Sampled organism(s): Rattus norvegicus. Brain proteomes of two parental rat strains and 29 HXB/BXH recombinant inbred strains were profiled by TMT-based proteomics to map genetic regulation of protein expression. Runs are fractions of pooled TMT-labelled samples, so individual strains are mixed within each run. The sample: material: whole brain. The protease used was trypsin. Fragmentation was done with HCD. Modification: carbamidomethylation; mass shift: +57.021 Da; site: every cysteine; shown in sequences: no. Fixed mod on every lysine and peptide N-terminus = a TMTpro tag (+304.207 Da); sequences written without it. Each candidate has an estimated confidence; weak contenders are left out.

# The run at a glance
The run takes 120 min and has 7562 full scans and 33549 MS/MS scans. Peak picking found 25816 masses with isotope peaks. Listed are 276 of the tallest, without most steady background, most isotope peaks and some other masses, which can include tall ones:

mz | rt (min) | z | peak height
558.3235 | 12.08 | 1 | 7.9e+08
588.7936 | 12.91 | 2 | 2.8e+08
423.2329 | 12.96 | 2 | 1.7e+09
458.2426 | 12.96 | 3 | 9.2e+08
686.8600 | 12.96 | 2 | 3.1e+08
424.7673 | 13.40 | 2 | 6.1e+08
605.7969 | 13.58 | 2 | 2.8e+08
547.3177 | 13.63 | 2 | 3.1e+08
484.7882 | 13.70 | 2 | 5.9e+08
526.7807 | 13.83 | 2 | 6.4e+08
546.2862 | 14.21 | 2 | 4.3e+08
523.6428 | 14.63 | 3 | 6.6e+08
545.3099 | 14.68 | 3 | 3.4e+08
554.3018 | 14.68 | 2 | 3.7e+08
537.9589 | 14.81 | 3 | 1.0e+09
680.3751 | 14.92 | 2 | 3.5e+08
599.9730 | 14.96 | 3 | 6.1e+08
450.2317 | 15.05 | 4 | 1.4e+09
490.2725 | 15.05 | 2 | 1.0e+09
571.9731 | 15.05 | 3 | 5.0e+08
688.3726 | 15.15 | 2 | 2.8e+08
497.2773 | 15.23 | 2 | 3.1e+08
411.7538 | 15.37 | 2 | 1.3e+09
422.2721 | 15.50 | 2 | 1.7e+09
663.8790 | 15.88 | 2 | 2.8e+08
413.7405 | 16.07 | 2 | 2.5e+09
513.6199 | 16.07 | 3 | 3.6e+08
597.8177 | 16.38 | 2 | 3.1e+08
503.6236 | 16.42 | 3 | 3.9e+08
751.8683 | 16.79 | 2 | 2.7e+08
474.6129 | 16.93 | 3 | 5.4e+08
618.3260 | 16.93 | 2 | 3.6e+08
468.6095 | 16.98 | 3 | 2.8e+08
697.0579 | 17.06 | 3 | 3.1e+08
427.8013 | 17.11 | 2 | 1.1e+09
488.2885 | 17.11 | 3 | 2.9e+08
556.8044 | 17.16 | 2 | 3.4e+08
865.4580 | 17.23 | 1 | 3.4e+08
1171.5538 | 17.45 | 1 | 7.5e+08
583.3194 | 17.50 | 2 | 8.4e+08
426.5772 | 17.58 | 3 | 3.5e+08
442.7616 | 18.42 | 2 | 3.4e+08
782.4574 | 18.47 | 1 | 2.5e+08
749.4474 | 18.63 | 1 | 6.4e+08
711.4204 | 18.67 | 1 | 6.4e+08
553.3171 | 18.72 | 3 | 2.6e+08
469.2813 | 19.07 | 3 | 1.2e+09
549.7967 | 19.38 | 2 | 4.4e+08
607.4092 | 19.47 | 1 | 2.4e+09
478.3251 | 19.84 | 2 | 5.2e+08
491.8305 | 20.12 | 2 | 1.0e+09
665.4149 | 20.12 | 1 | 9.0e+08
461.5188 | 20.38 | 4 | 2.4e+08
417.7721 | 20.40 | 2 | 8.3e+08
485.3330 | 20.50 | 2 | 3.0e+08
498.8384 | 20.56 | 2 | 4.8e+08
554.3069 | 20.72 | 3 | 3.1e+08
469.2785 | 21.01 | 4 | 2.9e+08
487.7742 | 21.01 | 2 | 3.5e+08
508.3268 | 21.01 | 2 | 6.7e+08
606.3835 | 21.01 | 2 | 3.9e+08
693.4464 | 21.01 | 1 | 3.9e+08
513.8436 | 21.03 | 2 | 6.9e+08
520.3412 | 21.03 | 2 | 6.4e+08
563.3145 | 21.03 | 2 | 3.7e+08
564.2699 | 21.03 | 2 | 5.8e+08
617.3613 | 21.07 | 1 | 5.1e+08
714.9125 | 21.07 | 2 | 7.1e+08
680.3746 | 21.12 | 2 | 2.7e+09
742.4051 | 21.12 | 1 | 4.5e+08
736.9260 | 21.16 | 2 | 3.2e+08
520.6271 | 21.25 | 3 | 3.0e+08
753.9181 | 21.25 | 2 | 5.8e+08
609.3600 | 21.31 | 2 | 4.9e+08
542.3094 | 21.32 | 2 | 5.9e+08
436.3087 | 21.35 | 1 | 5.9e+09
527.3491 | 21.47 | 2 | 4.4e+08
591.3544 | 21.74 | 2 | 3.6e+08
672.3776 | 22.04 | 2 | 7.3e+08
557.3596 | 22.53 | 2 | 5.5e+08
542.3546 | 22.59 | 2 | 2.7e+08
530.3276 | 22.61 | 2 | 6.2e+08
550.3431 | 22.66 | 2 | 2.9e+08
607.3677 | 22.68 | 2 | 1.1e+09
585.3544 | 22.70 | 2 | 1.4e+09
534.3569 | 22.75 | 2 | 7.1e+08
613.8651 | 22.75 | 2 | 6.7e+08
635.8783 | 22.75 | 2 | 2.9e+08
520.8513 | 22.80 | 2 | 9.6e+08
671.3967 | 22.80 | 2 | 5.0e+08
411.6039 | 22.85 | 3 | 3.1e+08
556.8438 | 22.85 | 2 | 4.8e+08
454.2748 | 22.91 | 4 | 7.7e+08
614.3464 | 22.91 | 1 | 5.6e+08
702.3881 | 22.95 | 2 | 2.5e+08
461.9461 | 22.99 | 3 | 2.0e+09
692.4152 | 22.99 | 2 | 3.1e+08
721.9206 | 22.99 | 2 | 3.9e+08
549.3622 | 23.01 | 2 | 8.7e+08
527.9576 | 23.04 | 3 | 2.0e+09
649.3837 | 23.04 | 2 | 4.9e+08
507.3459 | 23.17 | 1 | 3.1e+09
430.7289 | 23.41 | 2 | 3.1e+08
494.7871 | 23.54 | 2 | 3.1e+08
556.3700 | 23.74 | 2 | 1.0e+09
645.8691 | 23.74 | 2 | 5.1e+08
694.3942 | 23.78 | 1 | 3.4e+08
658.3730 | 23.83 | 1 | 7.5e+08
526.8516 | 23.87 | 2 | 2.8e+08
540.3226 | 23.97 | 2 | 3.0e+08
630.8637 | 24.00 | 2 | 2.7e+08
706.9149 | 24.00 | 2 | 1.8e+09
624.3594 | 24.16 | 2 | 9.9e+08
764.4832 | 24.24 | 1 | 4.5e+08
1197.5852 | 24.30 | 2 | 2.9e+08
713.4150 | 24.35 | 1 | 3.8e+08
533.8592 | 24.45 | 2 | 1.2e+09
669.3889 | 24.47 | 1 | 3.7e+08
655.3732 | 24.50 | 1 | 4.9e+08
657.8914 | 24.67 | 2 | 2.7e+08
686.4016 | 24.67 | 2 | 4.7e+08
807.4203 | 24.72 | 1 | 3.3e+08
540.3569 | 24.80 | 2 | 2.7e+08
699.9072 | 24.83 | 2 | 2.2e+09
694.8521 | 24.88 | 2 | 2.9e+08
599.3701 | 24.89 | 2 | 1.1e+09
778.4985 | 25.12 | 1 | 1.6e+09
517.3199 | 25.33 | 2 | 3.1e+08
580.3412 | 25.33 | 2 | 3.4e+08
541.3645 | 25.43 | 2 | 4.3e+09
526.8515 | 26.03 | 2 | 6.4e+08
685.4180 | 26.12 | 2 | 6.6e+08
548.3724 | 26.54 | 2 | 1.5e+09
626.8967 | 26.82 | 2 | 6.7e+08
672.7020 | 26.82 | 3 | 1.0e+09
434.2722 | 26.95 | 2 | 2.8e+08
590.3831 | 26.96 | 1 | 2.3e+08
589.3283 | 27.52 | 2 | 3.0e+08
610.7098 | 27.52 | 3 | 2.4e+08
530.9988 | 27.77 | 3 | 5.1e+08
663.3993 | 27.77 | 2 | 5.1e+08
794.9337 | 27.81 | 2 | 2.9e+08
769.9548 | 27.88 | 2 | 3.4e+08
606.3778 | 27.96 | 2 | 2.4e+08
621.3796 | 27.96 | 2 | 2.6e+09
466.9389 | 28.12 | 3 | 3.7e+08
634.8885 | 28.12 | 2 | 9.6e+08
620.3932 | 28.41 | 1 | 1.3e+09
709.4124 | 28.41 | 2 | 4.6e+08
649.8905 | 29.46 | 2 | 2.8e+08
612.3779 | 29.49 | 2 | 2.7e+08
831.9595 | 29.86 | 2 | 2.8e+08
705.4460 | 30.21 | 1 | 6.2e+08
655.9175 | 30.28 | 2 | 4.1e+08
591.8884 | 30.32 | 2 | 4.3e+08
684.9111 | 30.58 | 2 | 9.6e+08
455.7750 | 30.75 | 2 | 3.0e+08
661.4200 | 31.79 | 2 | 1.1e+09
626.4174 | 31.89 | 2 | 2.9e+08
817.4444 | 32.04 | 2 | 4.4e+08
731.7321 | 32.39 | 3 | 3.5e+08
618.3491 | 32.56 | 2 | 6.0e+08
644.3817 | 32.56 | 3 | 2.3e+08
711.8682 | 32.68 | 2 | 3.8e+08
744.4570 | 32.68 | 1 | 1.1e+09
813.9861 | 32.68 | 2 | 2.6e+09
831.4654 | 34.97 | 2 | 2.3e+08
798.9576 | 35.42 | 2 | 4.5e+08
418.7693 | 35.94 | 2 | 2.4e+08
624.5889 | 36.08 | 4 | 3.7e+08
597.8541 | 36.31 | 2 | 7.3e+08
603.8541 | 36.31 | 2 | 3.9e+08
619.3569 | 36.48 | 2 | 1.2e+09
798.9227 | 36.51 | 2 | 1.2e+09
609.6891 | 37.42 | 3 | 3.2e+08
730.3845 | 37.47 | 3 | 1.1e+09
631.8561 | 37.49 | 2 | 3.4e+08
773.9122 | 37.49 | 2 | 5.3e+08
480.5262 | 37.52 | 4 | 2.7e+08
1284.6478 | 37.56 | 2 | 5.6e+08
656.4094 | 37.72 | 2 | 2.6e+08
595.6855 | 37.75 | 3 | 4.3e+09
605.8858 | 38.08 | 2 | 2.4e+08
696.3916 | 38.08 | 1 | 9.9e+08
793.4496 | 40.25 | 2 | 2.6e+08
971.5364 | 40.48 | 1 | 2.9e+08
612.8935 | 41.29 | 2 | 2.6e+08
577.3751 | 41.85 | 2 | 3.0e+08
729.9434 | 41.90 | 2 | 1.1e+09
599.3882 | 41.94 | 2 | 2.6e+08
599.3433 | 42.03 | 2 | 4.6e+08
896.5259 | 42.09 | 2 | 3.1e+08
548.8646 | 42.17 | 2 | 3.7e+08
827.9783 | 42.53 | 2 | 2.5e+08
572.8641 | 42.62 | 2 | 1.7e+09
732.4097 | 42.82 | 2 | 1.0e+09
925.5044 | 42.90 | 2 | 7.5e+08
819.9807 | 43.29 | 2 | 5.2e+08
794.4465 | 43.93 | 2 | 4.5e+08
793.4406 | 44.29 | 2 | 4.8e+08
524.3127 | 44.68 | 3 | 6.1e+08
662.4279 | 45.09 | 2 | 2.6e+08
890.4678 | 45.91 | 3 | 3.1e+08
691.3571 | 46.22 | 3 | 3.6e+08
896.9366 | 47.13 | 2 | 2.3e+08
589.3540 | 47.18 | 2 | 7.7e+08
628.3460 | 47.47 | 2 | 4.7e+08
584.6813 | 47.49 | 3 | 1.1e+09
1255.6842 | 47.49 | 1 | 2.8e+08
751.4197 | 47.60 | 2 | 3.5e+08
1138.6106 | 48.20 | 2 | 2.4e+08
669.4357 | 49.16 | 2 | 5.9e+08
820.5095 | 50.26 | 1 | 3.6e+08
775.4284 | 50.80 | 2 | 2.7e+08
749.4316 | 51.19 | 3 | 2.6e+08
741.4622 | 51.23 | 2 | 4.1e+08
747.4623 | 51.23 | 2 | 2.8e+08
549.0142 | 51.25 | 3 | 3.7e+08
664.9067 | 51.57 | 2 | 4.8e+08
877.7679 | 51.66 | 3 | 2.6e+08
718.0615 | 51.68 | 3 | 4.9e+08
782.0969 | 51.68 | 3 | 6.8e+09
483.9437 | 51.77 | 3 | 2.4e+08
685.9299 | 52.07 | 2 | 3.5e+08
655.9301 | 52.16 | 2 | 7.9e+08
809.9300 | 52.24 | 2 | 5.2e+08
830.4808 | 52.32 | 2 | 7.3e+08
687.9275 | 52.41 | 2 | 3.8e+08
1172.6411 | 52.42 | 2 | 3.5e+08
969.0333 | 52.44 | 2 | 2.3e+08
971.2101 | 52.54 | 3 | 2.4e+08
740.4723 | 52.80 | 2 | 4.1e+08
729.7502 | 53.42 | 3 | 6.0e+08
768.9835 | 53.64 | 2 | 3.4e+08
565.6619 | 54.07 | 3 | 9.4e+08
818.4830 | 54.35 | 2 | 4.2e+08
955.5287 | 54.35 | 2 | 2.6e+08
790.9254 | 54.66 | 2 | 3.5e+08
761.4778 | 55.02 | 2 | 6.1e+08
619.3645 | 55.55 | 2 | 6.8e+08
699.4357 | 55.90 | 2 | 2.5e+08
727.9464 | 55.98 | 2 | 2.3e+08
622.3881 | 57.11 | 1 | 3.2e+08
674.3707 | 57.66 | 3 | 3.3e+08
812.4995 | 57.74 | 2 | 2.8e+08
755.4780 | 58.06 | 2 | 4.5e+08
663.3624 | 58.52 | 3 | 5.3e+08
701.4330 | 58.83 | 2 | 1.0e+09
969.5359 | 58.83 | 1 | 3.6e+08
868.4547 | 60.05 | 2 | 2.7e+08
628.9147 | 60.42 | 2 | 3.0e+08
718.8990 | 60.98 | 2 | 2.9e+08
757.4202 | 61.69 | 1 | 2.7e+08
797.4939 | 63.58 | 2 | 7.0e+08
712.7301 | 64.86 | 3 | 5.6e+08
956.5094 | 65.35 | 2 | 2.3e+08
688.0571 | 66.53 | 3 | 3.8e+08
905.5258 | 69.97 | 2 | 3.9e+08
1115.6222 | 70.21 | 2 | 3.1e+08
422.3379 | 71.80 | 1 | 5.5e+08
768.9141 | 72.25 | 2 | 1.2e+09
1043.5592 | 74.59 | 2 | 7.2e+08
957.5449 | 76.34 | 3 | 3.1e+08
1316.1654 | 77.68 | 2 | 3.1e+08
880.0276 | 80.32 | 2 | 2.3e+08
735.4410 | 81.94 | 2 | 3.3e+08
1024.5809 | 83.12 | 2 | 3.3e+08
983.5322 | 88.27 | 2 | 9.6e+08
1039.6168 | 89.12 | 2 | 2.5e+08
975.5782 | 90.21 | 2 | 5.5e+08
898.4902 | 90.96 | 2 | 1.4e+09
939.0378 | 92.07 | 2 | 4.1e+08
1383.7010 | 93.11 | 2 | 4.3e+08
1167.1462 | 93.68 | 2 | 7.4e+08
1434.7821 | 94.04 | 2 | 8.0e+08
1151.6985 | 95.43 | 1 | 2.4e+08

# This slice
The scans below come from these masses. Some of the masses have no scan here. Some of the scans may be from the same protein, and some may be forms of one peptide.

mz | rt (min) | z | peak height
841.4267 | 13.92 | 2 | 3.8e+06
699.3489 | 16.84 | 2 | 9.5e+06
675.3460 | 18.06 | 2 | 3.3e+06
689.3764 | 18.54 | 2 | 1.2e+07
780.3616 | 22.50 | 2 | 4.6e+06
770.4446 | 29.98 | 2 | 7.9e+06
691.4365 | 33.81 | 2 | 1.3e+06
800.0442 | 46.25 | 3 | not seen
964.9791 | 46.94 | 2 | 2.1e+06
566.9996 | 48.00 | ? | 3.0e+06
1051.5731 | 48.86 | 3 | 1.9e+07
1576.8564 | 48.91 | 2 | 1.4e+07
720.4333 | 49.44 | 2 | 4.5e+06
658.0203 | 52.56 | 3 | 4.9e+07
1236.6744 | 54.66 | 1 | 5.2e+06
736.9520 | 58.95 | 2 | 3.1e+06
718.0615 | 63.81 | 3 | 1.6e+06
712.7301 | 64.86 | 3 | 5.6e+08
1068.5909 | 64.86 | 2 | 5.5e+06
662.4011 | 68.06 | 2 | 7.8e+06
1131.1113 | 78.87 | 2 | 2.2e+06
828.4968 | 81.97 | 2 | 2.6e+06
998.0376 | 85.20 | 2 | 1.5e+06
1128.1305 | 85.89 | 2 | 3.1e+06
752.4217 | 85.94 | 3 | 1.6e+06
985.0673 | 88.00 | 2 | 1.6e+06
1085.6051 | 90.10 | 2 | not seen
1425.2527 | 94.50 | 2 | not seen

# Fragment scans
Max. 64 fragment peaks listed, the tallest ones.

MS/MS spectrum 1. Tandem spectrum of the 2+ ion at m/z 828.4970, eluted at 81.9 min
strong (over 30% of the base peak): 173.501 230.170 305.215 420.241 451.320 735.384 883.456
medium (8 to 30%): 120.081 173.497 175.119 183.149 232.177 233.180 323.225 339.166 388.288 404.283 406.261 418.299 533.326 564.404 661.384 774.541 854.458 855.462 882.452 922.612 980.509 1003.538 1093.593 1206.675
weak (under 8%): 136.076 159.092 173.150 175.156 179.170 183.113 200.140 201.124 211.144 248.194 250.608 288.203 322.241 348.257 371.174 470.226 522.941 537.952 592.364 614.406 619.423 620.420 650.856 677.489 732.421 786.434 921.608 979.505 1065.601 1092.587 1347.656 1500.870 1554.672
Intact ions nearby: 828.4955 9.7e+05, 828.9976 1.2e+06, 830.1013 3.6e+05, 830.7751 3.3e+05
Assignments: 451.320 -> y1, 735.384 -> b4, 420.241 -> b1, 305.215 -> cleaved tag, 882.452 -> b5, 564.404 -> y2, 120.081 -> imm F, 774.541 -> y4, 533.326 -> b2, 855.462 -> a5 isotope, 854.458 -> a5, 980.509 -> b6 isotope, 183.149 -> int. PL-CO, 979.505 -> b6, 211.144 -> int. PL, 201.124 -> int. LS, 921.608 -> y5, 183.113 -> int. LS-H2O, 592.364 -> a3, 677.489 -> y3, 1092.587 -> b7
Best match: DLSDFPLIK
Confidence: 0.99

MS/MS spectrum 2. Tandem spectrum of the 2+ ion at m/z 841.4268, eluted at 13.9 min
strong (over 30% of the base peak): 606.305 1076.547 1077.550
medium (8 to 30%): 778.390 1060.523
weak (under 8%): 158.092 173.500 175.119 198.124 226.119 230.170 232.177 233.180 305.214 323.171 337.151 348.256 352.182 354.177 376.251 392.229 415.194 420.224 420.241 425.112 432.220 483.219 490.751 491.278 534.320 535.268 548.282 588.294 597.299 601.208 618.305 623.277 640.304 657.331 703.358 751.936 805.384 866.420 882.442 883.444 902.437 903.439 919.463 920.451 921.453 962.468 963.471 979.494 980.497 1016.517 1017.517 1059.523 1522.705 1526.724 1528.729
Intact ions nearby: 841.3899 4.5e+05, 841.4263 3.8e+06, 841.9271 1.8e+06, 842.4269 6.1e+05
Assignments: 1076.547 -> y9, 606.305 -> b3, 491.278 -> b2, 420.224 -> int. PPPQ, 1059.523 -> y9-NH3, 175.119 -> y1, 354.177 -> int. QPQ, 657.331 -> y5, 883.444 -> y7 isotope, 882.442 -> y7, 376.251 -> b1, 640.304 -> y5-NH3, 323.171 -> int. PPQ, 979.494 -> y8, 348.256 -> a1, 963.471 -> y8-NH3 isotope, 305.214 -> cleaved tag, 962.468 -> y8-NH3, 415.194 -> y3-NH3, 703.358 -> b4, 483.219 -> int. PQQE, 158.092 -> y1-NH3, 548.282 -> int. PPQPQ, 588.294 -> b3-H2O, 432.220 -> y3
Best match: ADDPPPQPQQER
Confidence: 0.99

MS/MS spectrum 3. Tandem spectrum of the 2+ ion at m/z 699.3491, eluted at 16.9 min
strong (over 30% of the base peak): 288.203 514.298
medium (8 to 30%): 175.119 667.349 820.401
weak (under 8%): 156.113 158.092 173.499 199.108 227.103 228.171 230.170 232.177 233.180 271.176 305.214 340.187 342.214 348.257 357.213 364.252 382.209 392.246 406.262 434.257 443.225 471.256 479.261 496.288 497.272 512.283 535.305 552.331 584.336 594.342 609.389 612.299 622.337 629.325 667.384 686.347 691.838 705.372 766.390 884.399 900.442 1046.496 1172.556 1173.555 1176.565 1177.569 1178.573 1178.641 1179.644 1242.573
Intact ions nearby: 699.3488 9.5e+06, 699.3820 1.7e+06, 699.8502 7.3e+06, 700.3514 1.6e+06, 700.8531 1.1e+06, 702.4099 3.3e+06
Assignments: 514.298 -> y4, 288.203 -> y2, 820.401 -> b5-CH4SO, 175.119 -> y1, 667.349 -> precursor-CH4SO 2+, 434.257 -> b1, 497.272 -> y4-NH3, 227.103 -> int. PE, 271.176 -> y2-NH3, 884.399 -> b5, 305.214 -> cleaved tag, 340.187 -> int. PEL, 158.092 -> y1-NH3, 622.337 -> b3, 199.108 -> int. PE-CO, 535.305 -> b2, 594.342 -> a3, 900.442 -> y8-CH4SO, 406.262 -> a1, 1046.496 -> b7-CH4SO, 496.288 -> y4-H2O, 705.372 -> b4-CH4SO, 629.325 -> y5, 612.299 -> y5-NH3
Best match: ETSM(ox)DPELR
Confidence: 0.99

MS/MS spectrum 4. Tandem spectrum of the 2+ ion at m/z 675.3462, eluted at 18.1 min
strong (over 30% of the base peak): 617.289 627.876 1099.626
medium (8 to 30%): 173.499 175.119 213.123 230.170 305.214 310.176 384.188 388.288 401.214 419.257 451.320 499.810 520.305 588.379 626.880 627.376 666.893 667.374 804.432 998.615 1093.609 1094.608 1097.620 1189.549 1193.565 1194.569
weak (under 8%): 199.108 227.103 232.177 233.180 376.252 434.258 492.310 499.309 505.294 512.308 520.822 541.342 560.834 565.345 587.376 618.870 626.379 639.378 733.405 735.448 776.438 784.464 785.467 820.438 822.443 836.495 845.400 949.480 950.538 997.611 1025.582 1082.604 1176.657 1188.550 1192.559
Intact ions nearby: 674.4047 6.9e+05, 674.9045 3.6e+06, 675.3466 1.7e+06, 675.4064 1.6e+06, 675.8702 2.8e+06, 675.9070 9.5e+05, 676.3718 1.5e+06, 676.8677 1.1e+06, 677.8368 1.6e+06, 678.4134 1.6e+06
Assignments: 617.289 -> y5, 401.214 -> y3, 175.119 -> y1, 384.188 -> y3-NH3, 305.214 -> cleaved tag, 733.405 -> b4, 505.294 -> b2, 376.252 -> b1, 820.438 -> b5, 845.400 -> y7, 949.480 -> b6
Best match: AELDSEPER
Confidence: 0.99

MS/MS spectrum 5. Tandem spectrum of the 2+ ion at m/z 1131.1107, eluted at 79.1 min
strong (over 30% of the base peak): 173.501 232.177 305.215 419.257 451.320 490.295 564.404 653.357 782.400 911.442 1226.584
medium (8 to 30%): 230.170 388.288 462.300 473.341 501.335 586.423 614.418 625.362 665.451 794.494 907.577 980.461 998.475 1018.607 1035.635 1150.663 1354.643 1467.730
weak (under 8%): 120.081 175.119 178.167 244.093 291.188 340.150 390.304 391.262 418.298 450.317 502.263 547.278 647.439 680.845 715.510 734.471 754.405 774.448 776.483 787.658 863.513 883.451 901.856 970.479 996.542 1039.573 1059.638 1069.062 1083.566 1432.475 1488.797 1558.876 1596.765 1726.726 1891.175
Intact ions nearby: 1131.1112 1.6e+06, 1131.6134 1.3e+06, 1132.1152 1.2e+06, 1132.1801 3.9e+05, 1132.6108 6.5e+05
Assignments: 451.320 -> y1, 419.257 -> b1, 490.295 -> b2, 653.357 -> b3, 305.215 -> cleaved tag, 564.404 -> y2, 1226.584 -> b8, 911.442 -> b5, 782.400 -> b4, 665.451 -> y3, 794.494 -> y4, 998.475 -> b6, 462.300 -> a2, 625.362 -> a3, 1354.643 -> b9, 980.461 -> b6-H2O, 907.577 -> y5, 1035.635 -> y6, 1467.730 -> b10, 1150.663 -> y7, 1018.607 -> y6-NH3, 244.093 -> int. DQ, 754.405 -> a4, 647.439 -> y3-H2O, 883.451 -> a5, 776.483 -> y4-H2O, 970.479 -> a6, 1596.765 -> b11, 391.262 -> a1
Best match: NAYEESLDQLETLK
Confidence: 0.99

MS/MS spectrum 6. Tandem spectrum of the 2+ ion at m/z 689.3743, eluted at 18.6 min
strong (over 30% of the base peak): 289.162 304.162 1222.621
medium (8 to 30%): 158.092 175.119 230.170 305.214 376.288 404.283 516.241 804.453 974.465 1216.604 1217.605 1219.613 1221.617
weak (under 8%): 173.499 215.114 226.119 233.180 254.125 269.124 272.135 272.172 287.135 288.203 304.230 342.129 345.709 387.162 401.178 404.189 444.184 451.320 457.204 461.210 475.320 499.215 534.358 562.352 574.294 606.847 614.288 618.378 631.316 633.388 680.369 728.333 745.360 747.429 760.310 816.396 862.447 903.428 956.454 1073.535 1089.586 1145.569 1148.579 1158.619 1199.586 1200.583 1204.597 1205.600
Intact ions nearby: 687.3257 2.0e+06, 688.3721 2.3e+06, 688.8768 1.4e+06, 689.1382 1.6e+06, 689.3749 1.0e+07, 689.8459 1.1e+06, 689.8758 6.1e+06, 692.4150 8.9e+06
Assignments: 289.162 -> y3, 404.283 -> b1, 175.119 -> y1, 376.288 -> a1, 974.465 -> y12, 305.214 -> cleaved tag, 804.453 -> b7, 158.092 -> y1-NH3, 475.320 -> b2, 903.428 -> y11, 562.352 -> b3, 272.135 -> y3-NH3, 444.184 -> y5-NH3, 1089.586 -> b10, 816.396 -> y10, 745.360 -> y9, 215.114 -> y2-NH3, 633.388 -> b4, 680.369 -> precursor-H2O 2+, 461.210 -> y5, 387.162 -> y4-NH3, 747.429 -> b6, 631.316 -> y7, 614.288 -> y7-NH3, 574.294 -> y6, 287.135 -> int. ASAG, 404.189 -> y4, 728.333 -> y9-NH3, 956.454 -> y12-H2O, 534.358 -> a3
Best match: VASAGGGIGDGGR
Confidence: 0.99

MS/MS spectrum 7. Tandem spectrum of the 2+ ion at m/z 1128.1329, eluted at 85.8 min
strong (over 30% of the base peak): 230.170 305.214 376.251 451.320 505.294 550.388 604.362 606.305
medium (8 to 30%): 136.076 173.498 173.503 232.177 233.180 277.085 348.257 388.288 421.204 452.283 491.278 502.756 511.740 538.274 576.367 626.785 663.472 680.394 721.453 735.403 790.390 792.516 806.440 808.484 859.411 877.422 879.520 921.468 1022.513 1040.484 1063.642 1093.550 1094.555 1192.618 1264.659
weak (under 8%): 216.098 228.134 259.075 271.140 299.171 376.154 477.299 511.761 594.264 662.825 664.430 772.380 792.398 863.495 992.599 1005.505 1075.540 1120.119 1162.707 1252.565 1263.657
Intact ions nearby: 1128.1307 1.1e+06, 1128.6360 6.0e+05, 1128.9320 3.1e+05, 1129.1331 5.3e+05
Assignments: 451.320 -> y1, 505.294 -> b2, 604.362 -> b3, 376.251 -> b1, 550.388 -> y2, 305.214 -> cleaved tag, 735.403 -> b4, 921.468 -> b6, 1094.555 -> b8 isotope, 1192.618 -> b9, 348.257 -> a1, 808.484 -> y5, 879.520 -> y6, 1093.550 -> b8, 721.453 -> y4, 1022.513 -> b7, 1063.642 -> y8, 806.440 -> b5, 1264.659 -> b10 isotope, 576.367 -> a3, 477.299 -> a2, 1263.657 -> b10, 664.430 -> y3, 216.098 -> int. ASG, 1075.540 -> b8-H2O, 271.140 -> int. GNV, 992.599 -> y7, 1162.707 -> y9
Best match: AEVMADTAVALASGNVK
Confidence: 0.99

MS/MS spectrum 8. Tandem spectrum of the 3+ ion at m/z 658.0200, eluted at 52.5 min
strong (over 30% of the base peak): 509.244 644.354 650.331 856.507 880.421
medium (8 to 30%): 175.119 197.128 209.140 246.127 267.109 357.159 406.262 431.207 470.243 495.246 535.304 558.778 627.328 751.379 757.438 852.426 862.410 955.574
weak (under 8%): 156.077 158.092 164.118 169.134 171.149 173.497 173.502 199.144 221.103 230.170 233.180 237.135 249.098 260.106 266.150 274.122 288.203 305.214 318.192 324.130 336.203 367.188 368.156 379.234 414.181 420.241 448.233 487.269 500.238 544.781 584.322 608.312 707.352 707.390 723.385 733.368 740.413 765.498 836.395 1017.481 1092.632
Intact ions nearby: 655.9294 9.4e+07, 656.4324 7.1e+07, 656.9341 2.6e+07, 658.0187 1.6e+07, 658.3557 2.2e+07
Assignments: 880.421 -> b5, 509.244 -> b6 2+, 644.354 -> y5, 856.507 -> y7, 650.331 -> b3, 955.574 -> y8, 757.438 -> y6, 175.119 -> y1, 357.159 -> int. PVC, 751.379 -> b4, 627.328 -> y5-NH3, 431.207 -> y3-NH3, 852.426 -> a5, 209.140 -> int. HV-CO, 558.778 -> b7 2+, 246.127 -> int. CL-CO, 535.304 -> b2, 406.262 -> b1, 197.128 -> int. PV, 862.410 -> b5-H2O, 267.109 -> int. EH, 470.243 -> int. IPVC, 237.135 -> int. HV, 733.368 -> b4-H2O, 169.134 -> int. PV-CO, 274.122 -> int. CL, 1092.632 -> y9, 500.238 -> b6-H2O 2+, 288.203 -> y2, 249.098 -> int. EH-H2O, 368.156 -> int. TEH, 305.214 -> cleaved tag, 608.312 -> b8 2+, 448.233 -> y3, 158.092 -> y1-NH3, 740.413 -> y6-NH3, 199.144 -> int. VV, 336.203 -> int. HVV, 723.385 -> a4, 1017.481 -> b6, 420.241 -> y7-NH3 2+, 171.149 -> int. VV-CO, 260.106 -> int. VC
Best match: TEDTEHVVIPVCLR
Confidence: 0.99

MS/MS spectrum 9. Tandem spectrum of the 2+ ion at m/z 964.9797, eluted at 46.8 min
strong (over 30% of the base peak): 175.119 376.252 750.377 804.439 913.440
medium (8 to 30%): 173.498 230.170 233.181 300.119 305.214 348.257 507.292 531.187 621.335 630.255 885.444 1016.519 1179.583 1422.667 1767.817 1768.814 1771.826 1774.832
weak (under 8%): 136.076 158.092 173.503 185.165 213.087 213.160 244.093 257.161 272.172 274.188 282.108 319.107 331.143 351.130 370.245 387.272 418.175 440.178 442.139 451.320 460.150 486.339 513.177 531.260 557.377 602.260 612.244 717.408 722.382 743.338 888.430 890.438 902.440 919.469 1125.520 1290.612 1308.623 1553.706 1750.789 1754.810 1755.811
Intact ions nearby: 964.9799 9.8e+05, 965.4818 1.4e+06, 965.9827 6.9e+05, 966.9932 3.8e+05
Assignments: 804.439 -> y7, 913.440 -> b5, 376.252 -> b1, 175.119 -> y1, 750.377 -> b4, 1016.519 -> y9, 1179.583 -> y10, 348.257 -> a1, 621.335 -> b3, 305.214 -> cleaved tag, 630.255 -> int. PDSCAV, 531.187 -> int. PDSCA, 507.292 -> b2, 885.444 -> a5, 300.119 -> int. PDS, 1422.667 -> y12, 722.382 -> a4, 557.377 -> y5, 387.272 -> y3, 418.175 -> int. SCAV, 1553.706 -> y13, 319.107 -> int. SCA, 213.087 -> int. PD, 370.245 -> y3-NH3, 136.076 -> imm Y, 460.150 -> int. PDSC, 185.165 -> int. VL-CO, 717.408 -> y6, 1125.520 -> b7, 274.188 -> y2, 257.161 -> y2-NH3, 213.160 -> int. VL, 1308.623 -> y11, 158.092 -> y1-NH3, 486.339 -> y4, 331.143 -> int. CAV, 244.093 -> int. NE, 282.108 -> int. PDS-H2O, 902.440 -> y8-NH3, 919.469 -> y8, 1290.612 -> y11-H2O
Best match: AMNEYPDSCAVLVR
Confidence: 0.99

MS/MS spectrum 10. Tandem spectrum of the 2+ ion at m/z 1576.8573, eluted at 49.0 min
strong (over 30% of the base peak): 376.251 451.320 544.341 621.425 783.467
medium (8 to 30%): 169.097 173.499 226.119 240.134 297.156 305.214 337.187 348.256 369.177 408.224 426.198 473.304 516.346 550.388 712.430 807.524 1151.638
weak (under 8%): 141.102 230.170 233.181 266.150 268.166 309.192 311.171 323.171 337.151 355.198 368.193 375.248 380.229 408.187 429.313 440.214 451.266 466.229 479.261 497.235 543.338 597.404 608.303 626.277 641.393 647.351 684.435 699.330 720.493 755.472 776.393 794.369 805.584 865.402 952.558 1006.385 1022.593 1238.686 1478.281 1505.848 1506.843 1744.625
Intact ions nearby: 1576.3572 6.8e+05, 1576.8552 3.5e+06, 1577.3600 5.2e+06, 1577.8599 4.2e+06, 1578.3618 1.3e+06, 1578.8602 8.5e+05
Assignments: 376.251 -> b1, 544.341 -> b3, 451.320 -> y1, 621.425 -> y3, 783.467 -> b6, 712.430 -> b5, 348.256 -> a1, 550.388 -> y2, 305.214 -> cleaved tag, 240.134 -> int. APA, 337.187 -> int. PAPA, 169.097 -> int. PA, 516.346 -> a3, 369.177 -> int. PAAE, 408.224 -> int. PAPAA, 1151.638 -> b10, 226.119 -> int. PQ, 807.524 -> y5, 473.304 -> b2, 426.198 -> int. AEPQ, 297.156 -> int. PQA, 720.493 -> y4, 497.235 -> int. PQAEA, 684.435 -> a5, 755.472 -> a6, 479.261 -> int. PAAPAA, 268.166 -> int. APV, 1022.593 -> b9, 141.102 -> int. PA-CO, 266.150 -> int. PAP, 1506.843 -> y12 isotope, 466.229 -> int. PAAEP, 355.198 -> int. PVAS, 1238.686 -> y9, 1505.848 -> y12, 641.393 -> b4, 311.171 -> int. APAA
Best match: APAPAAPAAEPQAEAPVASSEQSVAVK
Confidence: 0.99

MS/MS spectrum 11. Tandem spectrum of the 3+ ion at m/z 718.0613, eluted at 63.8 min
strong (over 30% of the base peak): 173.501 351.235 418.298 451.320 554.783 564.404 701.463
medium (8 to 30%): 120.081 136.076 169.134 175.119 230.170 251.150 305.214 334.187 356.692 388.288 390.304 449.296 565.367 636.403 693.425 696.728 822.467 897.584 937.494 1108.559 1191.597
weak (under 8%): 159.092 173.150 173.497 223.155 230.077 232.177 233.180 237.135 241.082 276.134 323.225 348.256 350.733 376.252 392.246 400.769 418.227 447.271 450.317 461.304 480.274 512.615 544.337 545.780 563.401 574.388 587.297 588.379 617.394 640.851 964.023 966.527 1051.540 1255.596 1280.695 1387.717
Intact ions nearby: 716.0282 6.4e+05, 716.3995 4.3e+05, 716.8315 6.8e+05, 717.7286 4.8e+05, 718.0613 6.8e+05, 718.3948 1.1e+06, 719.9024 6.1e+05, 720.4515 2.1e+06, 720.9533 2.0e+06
Assignments: 451.320 -> y1, 564.404 -> y2, 418.298 -> b1, 351.235 -> y3 2+, 701.463 -> y3, 305.214 -> cleaved tag, 565.367 -> b2, 693.425 -> b3, 937.494 -> b5, 1108.559 -> b7, 897.584 -> y5, 390.304 -> a1, 120.081 -> imm F, 822.467 -> b4, 696.728 -> precursor-CH4SO 3+, 251.150 -> int. HL, 449.296 -> y5 2+, 334.187 -> int. PVH, 1191.597 -> b8-CH4SO, 1051.540 -> b6, 223.155 -> int. HL-CO, 1255.596 -> b8, 276.134 -> int. FQ, 230.077 -> int. DN, 1387.717 -> b10-CH4SO, 237.135 -> int. VH, 447.271 -> int. PVHL, 400.769 -> y4 2+
Best match: LFQEDNGM(ox)PVHLK
Confidence: 0.99

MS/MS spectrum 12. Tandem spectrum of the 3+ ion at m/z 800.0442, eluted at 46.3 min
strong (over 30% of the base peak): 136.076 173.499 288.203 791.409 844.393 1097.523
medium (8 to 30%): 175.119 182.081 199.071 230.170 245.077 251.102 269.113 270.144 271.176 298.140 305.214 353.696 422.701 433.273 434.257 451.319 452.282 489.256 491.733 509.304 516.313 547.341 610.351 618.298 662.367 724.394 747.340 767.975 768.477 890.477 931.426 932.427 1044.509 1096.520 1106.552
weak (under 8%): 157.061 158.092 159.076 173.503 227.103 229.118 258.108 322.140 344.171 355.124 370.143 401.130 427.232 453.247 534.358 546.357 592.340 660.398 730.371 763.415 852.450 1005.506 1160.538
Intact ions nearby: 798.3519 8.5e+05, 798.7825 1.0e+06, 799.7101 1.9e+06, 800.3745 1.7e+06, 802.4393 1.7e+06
Assignments: 791.409 -> b4, 844.393 -> y6, 434.257 -> b1, 662.367 -> b3, 175.119 -> y1, 932.427 -> y7 isotope, 931.426 -> y7, 305.214 -> cleaved tag, 1044.509 -> y8, 618.298 -> y4, 547.341 -> b2, 422.701 -> y6 2+, 489.256 -> y3, 890.477 -> b5, 747.340 -> y5, 1005.506 -> b6, 763.415 -> a4, 344.171 -> y2-NH3, 158.092 -> y1-NH3
Best match: EIDEVDM(ox)SDLSPEEQWR
Confidence: 0.90

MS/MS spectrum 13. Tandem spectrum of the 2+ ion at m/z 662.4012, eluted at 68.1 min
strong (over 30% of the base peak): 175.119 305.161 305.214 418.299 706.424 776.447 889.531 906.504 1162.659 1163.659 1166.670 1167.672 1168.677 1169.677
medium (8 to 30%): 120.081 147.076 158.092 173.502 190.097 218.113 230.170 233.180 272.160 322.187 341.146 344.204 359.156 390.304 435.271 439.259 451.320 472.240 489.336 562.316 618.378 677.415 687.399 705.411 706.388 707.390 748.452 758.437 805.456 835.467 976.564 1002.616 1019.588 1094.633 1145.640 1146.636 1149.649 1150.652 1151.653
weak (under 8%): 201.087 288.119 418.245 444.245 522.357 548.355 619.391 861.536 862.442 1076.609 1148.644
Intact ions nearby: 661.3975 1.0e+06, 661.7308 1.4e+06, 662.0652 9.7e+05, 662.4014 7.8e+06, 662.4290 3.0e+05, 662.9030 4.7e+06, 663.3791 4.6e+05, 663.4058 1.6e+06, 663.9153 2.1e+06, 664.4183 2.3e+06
Assignments: 175.119 -> y1, 776.447 -> b5, 706.424 -> y6, 418.299 -> b1, 889.531 -> b6, 305.214 -> cleaved tag, 906.504 -> y8, 305.161 -> y2-NH3, 390.304 -> a1, 748.452 -> a5, 705.411 -> b4, 489.336 -> b2, 322.187 -> y2, 120.081 -> imm F, 618.378 -> b3, 677.415 -> a4, 158.092 -> y1-NH3, 272.160 -> int. SAL, 687.399 -> b4-H2O, 359.156 -> int. AESA, 758.437 -> b5-H2O, 435.271 -> y3, 835.467 -> y7, 1002.616 -> b7, 288.119 -> int. AES, 619.391 -> y5, 861.536 -> a6, 548.355 -> y4
Best match: IAESALIFR
Confidence: 0.99

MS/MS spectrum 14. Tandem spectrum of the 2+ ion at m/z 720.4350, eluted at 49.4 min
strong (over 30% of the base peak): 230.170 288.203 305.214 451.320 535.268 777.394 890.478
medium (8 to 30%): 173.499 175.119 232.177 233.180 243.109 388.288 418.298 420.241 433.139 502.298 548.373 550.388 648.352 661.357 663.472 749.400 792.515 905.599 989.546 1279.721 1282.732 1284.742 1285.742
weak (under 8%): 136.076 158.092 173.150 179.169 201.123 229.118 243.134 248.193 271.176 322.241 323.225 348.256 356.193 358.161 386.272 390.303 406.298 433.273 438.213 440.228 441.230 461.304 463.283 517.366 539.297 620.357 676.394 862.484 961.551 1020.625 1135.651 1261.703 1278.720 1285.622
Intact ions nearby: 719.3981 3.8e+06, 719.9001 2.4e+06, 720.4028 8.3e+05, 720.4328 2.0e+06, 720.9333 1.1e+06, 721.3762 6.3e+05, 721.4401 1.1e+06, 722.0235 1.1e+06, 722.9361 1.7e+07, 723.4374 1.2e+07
Assignments: 451.320 -> y1, 535.268 -> b2, 777.394 -> b4, 890.478 -> b5, 305.214 -> cleaved tag, 420.241 -> b1, 550.388 -> y2, 663.472 -> y3, 648.352 -> b3, 989.546 -> b6, 502.298 -> y6-NH3 2+, 792.515 -> y4, 749.400 -> a4, 905.599 -> y5, 201.123 -> int. DI-CO, 862.484 -> a5, 620.357 -> a3, 243.134 -> int. IE, 961.551 -> a6, 229.118 -> int. DI, 1020.625 -> y6, 358.161 -> int. DIE
Best match: DDIELVK
Confidence: 0.99

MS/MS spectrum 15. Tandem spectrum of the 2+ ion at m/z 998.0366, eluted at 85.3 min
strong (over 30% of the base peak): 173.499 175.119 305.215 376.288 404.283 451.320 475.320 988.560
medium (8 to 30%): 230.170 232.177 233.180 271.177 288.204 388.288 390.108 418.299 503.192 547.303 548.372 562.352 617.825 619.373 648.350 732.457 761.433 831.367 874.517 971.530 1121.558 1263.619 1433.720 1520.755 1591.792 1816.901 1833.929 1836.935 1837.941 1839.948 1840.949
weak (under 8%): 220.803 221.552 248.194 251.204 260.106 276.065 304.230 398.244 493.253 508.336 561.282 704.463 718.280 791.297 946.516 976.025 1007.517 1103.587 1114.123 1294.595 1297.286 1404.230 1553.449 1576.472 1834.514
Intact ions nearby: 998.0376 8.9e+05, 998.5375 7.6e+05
Assignments: 988.560 -> y8, 404.283 -> b1, 305.215 -> cleaved tag, 376.288 -> a1, 175.119 -> y1, 475.320 -> b2, 1591.792 -> y14, 619.373 -> b4, 1520.755 -> y13, 732.457 -> b5, 648.350 -> y5, 1263.619 -> y10, 562.352 -> b3, 1121.558 -> b8, 547.303 -> y4, 761.433 -> y6, 1433.720 -> y12, 971.530 -> y8-NH3, 288.204 -> y2, 271.177 -> y2-NH3, 390.108 -> int. CDN, 503.192 -> int. ICDN, 874.517 -> y7, 704.463 -> a5, 1007.517 -> b7, 276.065 -> int. CD, 1103.587 -> y9, 260.106 -> int. CV
Best match: VASGICDNLLTCVIR
Confidence: 0.99

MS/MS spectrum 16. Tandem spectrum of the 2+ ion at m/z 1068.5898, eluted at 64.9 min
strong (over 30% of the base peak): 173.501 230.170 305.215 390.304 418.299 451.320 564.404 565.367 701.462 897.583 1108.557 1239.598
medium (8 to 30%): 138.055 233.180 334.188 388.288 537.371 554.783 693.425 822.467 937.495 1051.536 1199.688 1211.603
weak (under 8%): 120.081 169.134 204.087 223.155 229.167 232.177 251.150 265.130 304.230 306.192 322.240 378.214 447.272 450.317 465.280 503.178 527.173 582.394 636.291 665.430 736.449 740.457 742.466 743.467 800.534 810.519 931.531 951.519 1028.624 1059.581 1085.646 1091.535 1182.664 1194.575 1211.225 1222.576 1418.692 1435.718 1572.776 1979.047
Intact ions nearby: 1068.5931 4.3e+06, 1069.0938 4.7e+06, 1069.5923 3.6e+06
Compared with scan 11, the neutral mass is about 16.00 Da lighter. The peaks in common include scan 11's b4, b5, b6, b7, y1, y2, y3 and y5. Shifted by that mass: scan 11's b8 to 1239.598.
Assignments: 418.299 -> b1, 701.462 -> y3, 451.320 -> y1, 897.583 -> y5, 564.404 -> y2, 305.215 -> cleaved tag, 390.304 -> a1, 1108.557 -> b7, 1239.598 -> b8, 565.367 -> b2, 693.425 -> b3, 937.495 -> b5, 334.188 -> int. PVH, 1051.536 -> b6, 1211.603 -> a8, 822.467 -> b4, 537.371 -> a2, 1199.688 -> y8, 1435.718 -> b10, 251.150 -> int. HL, 1085.646 -> y7, 1572.776 -> b11, 1222.576 -> b8-NH3, 665.430 -> a3, 1028.624 -> y6, 223.155 -> int. HL-CO, 1091.535 -> b7-NH3, 1182.664 -> y8-NH3, 1059.581 -> precursor-H2O 2+, 447.272 -> int. PVHL, 800.534 -> y4, 1418.692 -> b10-NH3, 120.081 -> imm F
Best match: LFQEDNGMPVHLK
Confidence: 0.99

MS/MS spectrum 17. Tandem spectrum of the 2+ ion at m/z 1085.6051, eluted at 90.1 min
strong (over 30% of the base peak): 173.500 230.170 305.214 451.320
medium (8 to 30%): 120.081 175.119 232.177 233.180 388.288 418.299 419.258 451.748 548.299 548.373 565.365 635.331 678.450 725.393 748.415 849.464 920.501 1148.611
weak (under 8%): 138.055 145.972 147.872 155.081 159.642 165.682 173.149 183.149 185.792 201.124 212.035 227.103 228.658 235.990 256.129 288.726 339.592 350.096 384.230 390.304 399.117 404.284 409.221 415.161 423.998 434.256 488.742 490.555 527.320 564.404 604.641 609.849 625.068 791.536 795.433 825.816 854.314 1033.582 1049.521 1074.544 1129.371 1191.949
Assignments: 451.320 -> y1, 305.214 -> cleaved tag, 725.393 -> y3, 565.365 -> y2, 1148.611 -> b8, 635.331 -> b3, 748.415 -> b4, 920.501 -> b6, 548.299 -> b2, 849.464 -> b5, 419.258 -> b1, 1033.582 -> b7
Best match: NESLTALDALICNK
Confidence: 0.99

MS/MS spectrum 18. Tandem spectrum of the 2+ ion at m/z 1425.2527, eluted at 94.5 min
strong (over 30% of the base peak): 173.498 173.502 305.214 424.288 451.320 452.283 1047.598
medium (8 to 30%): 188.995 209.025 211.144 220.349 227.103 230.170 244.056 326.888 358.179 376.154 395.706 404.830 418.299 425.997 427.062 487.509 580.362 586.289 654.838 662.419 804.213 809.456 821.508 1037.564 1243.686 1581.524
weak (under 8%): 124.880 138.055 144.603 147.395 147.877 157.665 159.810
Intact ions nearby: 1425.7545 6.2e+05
Assignments: 452.283 -> b1, 424.288 -> a1, 451.320 -> y1, 305.214 -> cleaved tag, 1047.598 -> y6, 580.362 -> y2, 376.154 -> int. M(ox)LD, 586.289 -> int. PLM(ox)LD, 821.508 -> y4, 809.456 -> b4, 1037.564 -> b6, 662.419 -> b3, 358.179 -> int. PLM(ox)
Best match: FPLM(ox)LDVYELCTPELQEK
Confidence: 0.90

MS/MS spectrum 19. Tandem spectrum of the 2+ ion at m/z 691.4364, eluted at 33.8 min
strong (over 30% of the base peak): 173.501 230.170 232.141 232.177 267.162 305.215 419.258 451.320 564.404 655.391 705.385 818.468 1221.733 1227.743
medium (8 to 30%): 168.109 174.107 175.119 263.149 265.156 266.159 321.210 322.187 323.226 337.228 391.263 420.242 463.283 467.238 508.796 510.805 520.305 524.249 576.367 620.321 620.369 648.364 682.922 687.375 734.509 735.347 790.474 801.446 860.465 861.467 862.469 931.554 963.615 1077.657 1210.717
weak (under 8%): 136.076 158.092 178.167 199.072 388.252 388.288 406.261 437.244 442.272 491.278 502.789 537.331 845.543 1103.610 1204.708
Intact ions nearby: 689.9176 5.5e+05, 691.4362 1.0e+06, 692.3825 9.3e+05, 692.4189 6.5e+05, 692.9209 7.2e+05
Assignments: 451.320 -> y1, 705.385 -> b4, 419.258 -> b1, 818.468 -> b5, 305.215 -> cleaved tag, 564.404 -> y2, 648.364 -> b3, 734.509 -> y4, 931.554 -> b6, 520.305 -> b2, 790.474 -> a5, 391.263 -> a1, 687.375 -> b4-H2O, 682.922 -> precursor-NH3 2+, 801.446 -> b5-NH3, 963.615 -> y6, 620.369 -> a3, 845.543 -> y5-NH3
Best match: NTQGILK
Confidence: 0.99

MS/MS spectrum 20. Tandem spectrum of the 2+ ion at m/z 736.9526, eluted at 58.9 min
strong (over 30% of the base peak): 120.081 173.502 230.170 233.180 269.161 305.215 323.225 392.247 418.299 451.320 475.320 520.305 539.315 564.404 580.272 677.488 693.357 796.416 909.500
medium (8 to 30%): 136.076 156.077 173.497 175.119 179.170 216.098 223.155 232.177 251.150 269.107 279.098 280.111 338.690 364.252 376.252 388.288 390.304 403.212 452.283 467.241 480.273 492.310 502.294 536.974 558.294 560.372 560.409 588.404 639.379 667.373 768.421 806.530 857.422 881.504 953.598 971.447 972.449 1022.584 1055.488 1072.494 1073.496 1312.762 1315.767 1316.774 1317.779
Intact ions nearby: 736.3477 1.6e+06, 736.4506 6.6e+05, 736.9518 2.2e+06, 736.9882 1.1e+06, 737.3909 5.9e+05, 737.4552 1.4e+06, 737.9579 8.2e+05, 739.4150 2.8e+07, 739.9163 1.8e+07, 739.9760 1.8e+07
Assignments: 451.320 -> y1, 796.416 -> b4, 305.215 -> cleaved tag, 909.500 -> b5, 520.305 -> b2, 564.404 -> y2, 392.247 -> b1, 677.488 -> y3, 120.081 -> imm F, 667.373 -> b3, 1022.584 -> b6, 639.379 -> a3, 768.421 -> a4, 364.252 -> a1, 492.310 -> a2, 881.504 -> a5, 953.598 -> y5, 806.530 -> y4, 502.294 -> b2-H2O
Best match: SQFEILK
Confidence: 0.50
Also possible: SQFELLK - 0.50
These differ only by I and L, which have the same mass.

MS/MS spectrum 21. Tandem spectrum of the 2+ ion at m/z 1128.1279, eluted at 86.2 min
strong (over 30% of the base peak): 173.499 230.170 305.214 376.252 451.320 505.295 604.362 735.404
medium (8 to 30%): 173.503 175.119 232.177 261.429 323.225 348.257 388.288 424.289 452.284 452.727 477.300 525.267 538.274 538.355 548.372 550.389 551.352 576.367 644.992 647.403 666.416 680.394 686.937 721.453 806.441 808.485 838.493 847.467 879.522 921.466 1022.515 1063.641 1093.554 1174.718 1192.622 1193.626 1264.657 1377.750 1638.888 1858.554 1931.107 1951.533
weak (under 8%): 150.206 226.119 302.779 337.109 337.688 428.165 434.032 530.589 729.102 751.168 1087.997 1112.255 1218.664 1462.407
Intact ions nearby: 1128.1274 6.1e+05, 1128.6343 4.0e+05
Same precursor as scan 7 and at about the same time. Recurring here: scan 7's b8, b9, y1, y2, y4, y5, y6 and y8.
Assignments: 451.320 -> y1, 505.295 -> b2, 604.362 -> b3, 305.214 -> cleaved tag, 376.252 -> b1, 735.404 -> b4, 921.466 -> b6, 550.389 -> y2, 879.522 -> y6, 1093.554 -> b8, 348.257 -> a1, 808.485 -> y5, 477.300 -> a2, 1022.515 -> b7, 721.453 -> y4, 576.367 -> a3, 1193.626 -> b9 isotope, 1192.622 -> b9, 647.403 -> y3-NH3, 1063.641 -> y8, 806.441 -> b5
Best match: AEVMADTAVALASGNVK
Confidence: 0.99

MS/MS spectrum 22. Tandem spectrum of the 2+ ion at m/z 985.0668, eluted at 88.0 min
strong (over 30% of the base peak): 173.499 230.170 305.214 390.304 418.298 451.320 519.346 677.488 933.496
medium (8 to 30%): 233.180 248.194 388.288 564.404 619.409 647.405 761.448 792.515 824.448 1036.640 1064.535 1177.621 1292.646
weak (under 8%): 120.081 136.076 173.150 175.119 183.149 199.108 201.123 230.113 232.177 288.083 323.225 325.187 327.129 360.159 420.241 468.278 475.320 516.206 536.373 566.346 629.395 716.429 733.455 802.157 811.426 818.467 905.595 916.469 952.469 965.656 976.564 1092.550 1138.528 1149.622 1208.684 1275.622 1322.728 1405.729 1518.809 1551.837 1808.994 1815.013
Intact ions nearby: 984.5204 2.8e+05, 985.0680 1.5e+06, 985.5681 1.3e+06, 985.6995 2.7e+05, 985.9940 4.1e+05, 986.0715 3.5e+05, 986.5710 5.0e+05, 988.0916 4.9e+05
Assignments: 451.320 -> y1, 418.298 -> b1, 305.214 -> cleaved tag, 677.488 -> y3, 390.304 -> a1, 519.346 -> b2, 933.496 -> b6, 564.404 -> y2, 1292.646 -> b9, 792.515 -> y4, 647.405 -> b3, 761.448 -> b4, 1064.535 -> b7, 1177.621 -> b8, 1036.640 -> y6, 619.409 -> a3, 1208.684 -> y8, 818.467 -> b5, 1405.729 -> b10, 230.113 -> int. TQ, 629.395 -> b3-H2O, 1518.809 -> b11, 905.595 -> y5, 1149.622 -> a8, 1322.728 -> y9, 916.469 -> b6-NH3, 733.455 -> a4, 1275.622 -> b9-NH3, 360.159 -> int. DML, 1551.837 -> y11
Best match: LTQNGDMLDLLK
Confidence: 0.99

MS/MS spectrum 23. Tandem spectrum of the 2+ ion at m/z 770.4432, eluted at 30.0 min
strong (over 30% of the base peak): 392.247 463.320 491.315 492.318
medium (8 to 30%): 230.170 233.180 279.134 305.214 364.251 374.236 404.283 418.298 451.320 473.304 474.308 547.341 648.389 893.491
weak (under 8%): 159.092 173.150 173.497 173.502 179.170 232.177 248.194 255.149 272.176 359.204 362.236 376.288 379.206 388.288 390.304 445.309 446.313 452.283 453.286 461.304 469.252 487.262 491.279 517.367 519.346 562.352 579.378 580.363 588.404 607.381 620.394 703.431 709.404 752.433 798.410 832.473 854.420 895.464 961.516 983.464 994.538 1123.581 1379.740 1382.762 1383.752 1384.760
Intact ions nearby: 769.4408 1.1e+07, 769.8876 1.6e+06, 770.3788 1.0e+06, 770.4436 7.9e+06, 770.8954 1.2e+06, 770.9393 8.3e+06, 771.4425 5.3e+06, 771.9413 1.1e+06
Assignments: 305.214 -> cleaved tag, 451.320 -> y1, 404.283 -> b1, 376.288 -> a1, 517.367 -> b2, 961.516 -> b6, 703.431 -> b4, 832.473 -> b5, 562.352 -> y2-NH3, 588.404 -> b3, 579.378 -> y2
Best match: VIADEEQK
Confidence: 0.90

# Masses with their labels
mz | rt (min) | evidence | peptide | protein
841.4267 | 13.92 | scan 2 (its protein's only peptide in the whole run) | ADDPPPQPQQER | Herc1 (rests on one peptide)
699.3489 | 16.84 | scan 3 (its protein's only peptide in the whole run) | ETSM(ox)DPELR | Spr (rests on one peptide)
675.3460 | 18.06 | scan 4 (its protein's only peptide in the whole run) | AELDSEPER | Sh3bp4 (rests on one peptide)
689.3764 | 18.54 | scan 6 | VASAGGGIGDGGR | Dnm1l
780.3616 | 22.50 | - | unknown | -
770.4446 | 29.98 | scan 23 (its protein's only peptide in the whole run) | VIADEEQK | Trim44 (rests on one peptide)
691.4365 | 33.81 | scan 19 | NTQGILK | Myh1
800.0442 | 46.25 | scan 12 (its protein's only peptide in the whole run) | EIDEVDM(ox)SDLSPEEQWR | Rnf121 (rests on one peptide)
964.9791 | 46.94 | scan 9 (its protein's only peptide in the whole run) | AMNEYPDSCAVLVR | Apip (rests on one peptide)
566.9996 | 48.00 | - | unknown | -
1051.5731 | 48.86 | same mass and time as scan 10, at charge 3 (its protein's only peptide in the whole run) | APAPAAPAAEPQAEAPVASSEQSVAVK | Basp1 (rests on one peptide)
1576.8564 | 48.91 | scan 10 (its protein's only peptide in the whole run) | APAPAAPAAEPQAEAPVASSEQSVAVK | Basp1 (rests on one peptide)
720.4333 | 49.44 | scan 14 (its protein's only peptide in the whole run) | DDIELVK | Itgb3 (rests on one peptide)
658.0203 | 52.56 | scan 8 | TEDTEHVVIPVCLR | Usp15
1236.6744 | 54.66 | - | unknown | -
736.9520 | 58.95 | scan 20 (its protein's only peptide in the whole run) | SQFEILK (I or L uncertain) | Rps6ka2 (rests on one peptide)
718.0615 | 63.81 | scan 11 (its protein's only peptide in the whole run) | LFQEDNGM(ox)PVHLK | Cox7a2 (rests on one peptide)
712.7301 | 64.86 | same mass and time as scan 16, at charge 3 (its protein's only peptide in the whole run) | LFQEDNGMPVHLK | Cox7a2 (rests on one peptide)
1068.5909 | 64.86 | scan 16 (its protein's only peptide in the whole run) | LFQEDNGMPVHLK | Cox7a2 (rests on one peptide)
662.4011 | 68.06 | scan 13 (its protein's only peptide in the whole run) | IAESALIFR | Prune1 (rests on one peptide)
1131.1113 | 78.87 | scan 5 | NAYEESLDQLETLK | Myh1
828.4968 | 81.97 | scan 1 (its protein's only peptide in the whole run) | DLSDFPLIK | Msh3 (rests on one peptide)
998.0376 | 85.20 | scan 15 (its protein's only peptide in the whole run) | VASGICDNLLTCVIR | Ppcdc (rests on one peptide)
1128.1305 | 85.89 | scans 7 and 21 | AEVMADTAVALASGNVK | Nf1
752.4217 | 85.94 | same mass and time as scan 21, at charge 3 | AEVMADTAVALASGNVK | Nf1
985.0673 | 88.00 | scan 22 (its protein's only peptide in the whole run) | LTQNGDMLDLLK | Dock4 (rests on one peptide)
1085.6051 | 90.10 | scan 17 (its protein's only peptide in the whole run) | NESLTALDALICNK | Plxnc1 (rests on one peptide)
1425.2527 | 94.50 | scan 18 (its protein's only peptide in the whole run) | FPLM(ox)LDVYELCTPELQEK | Usp14 (rests on one peptide)

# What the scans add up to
- Scans 5 and 19: 2 peptides of Uncharacterized protein (Myh1, F1LRV9). These scans cover residues 1494-1507 and 1653-1659 of its 1943 residues.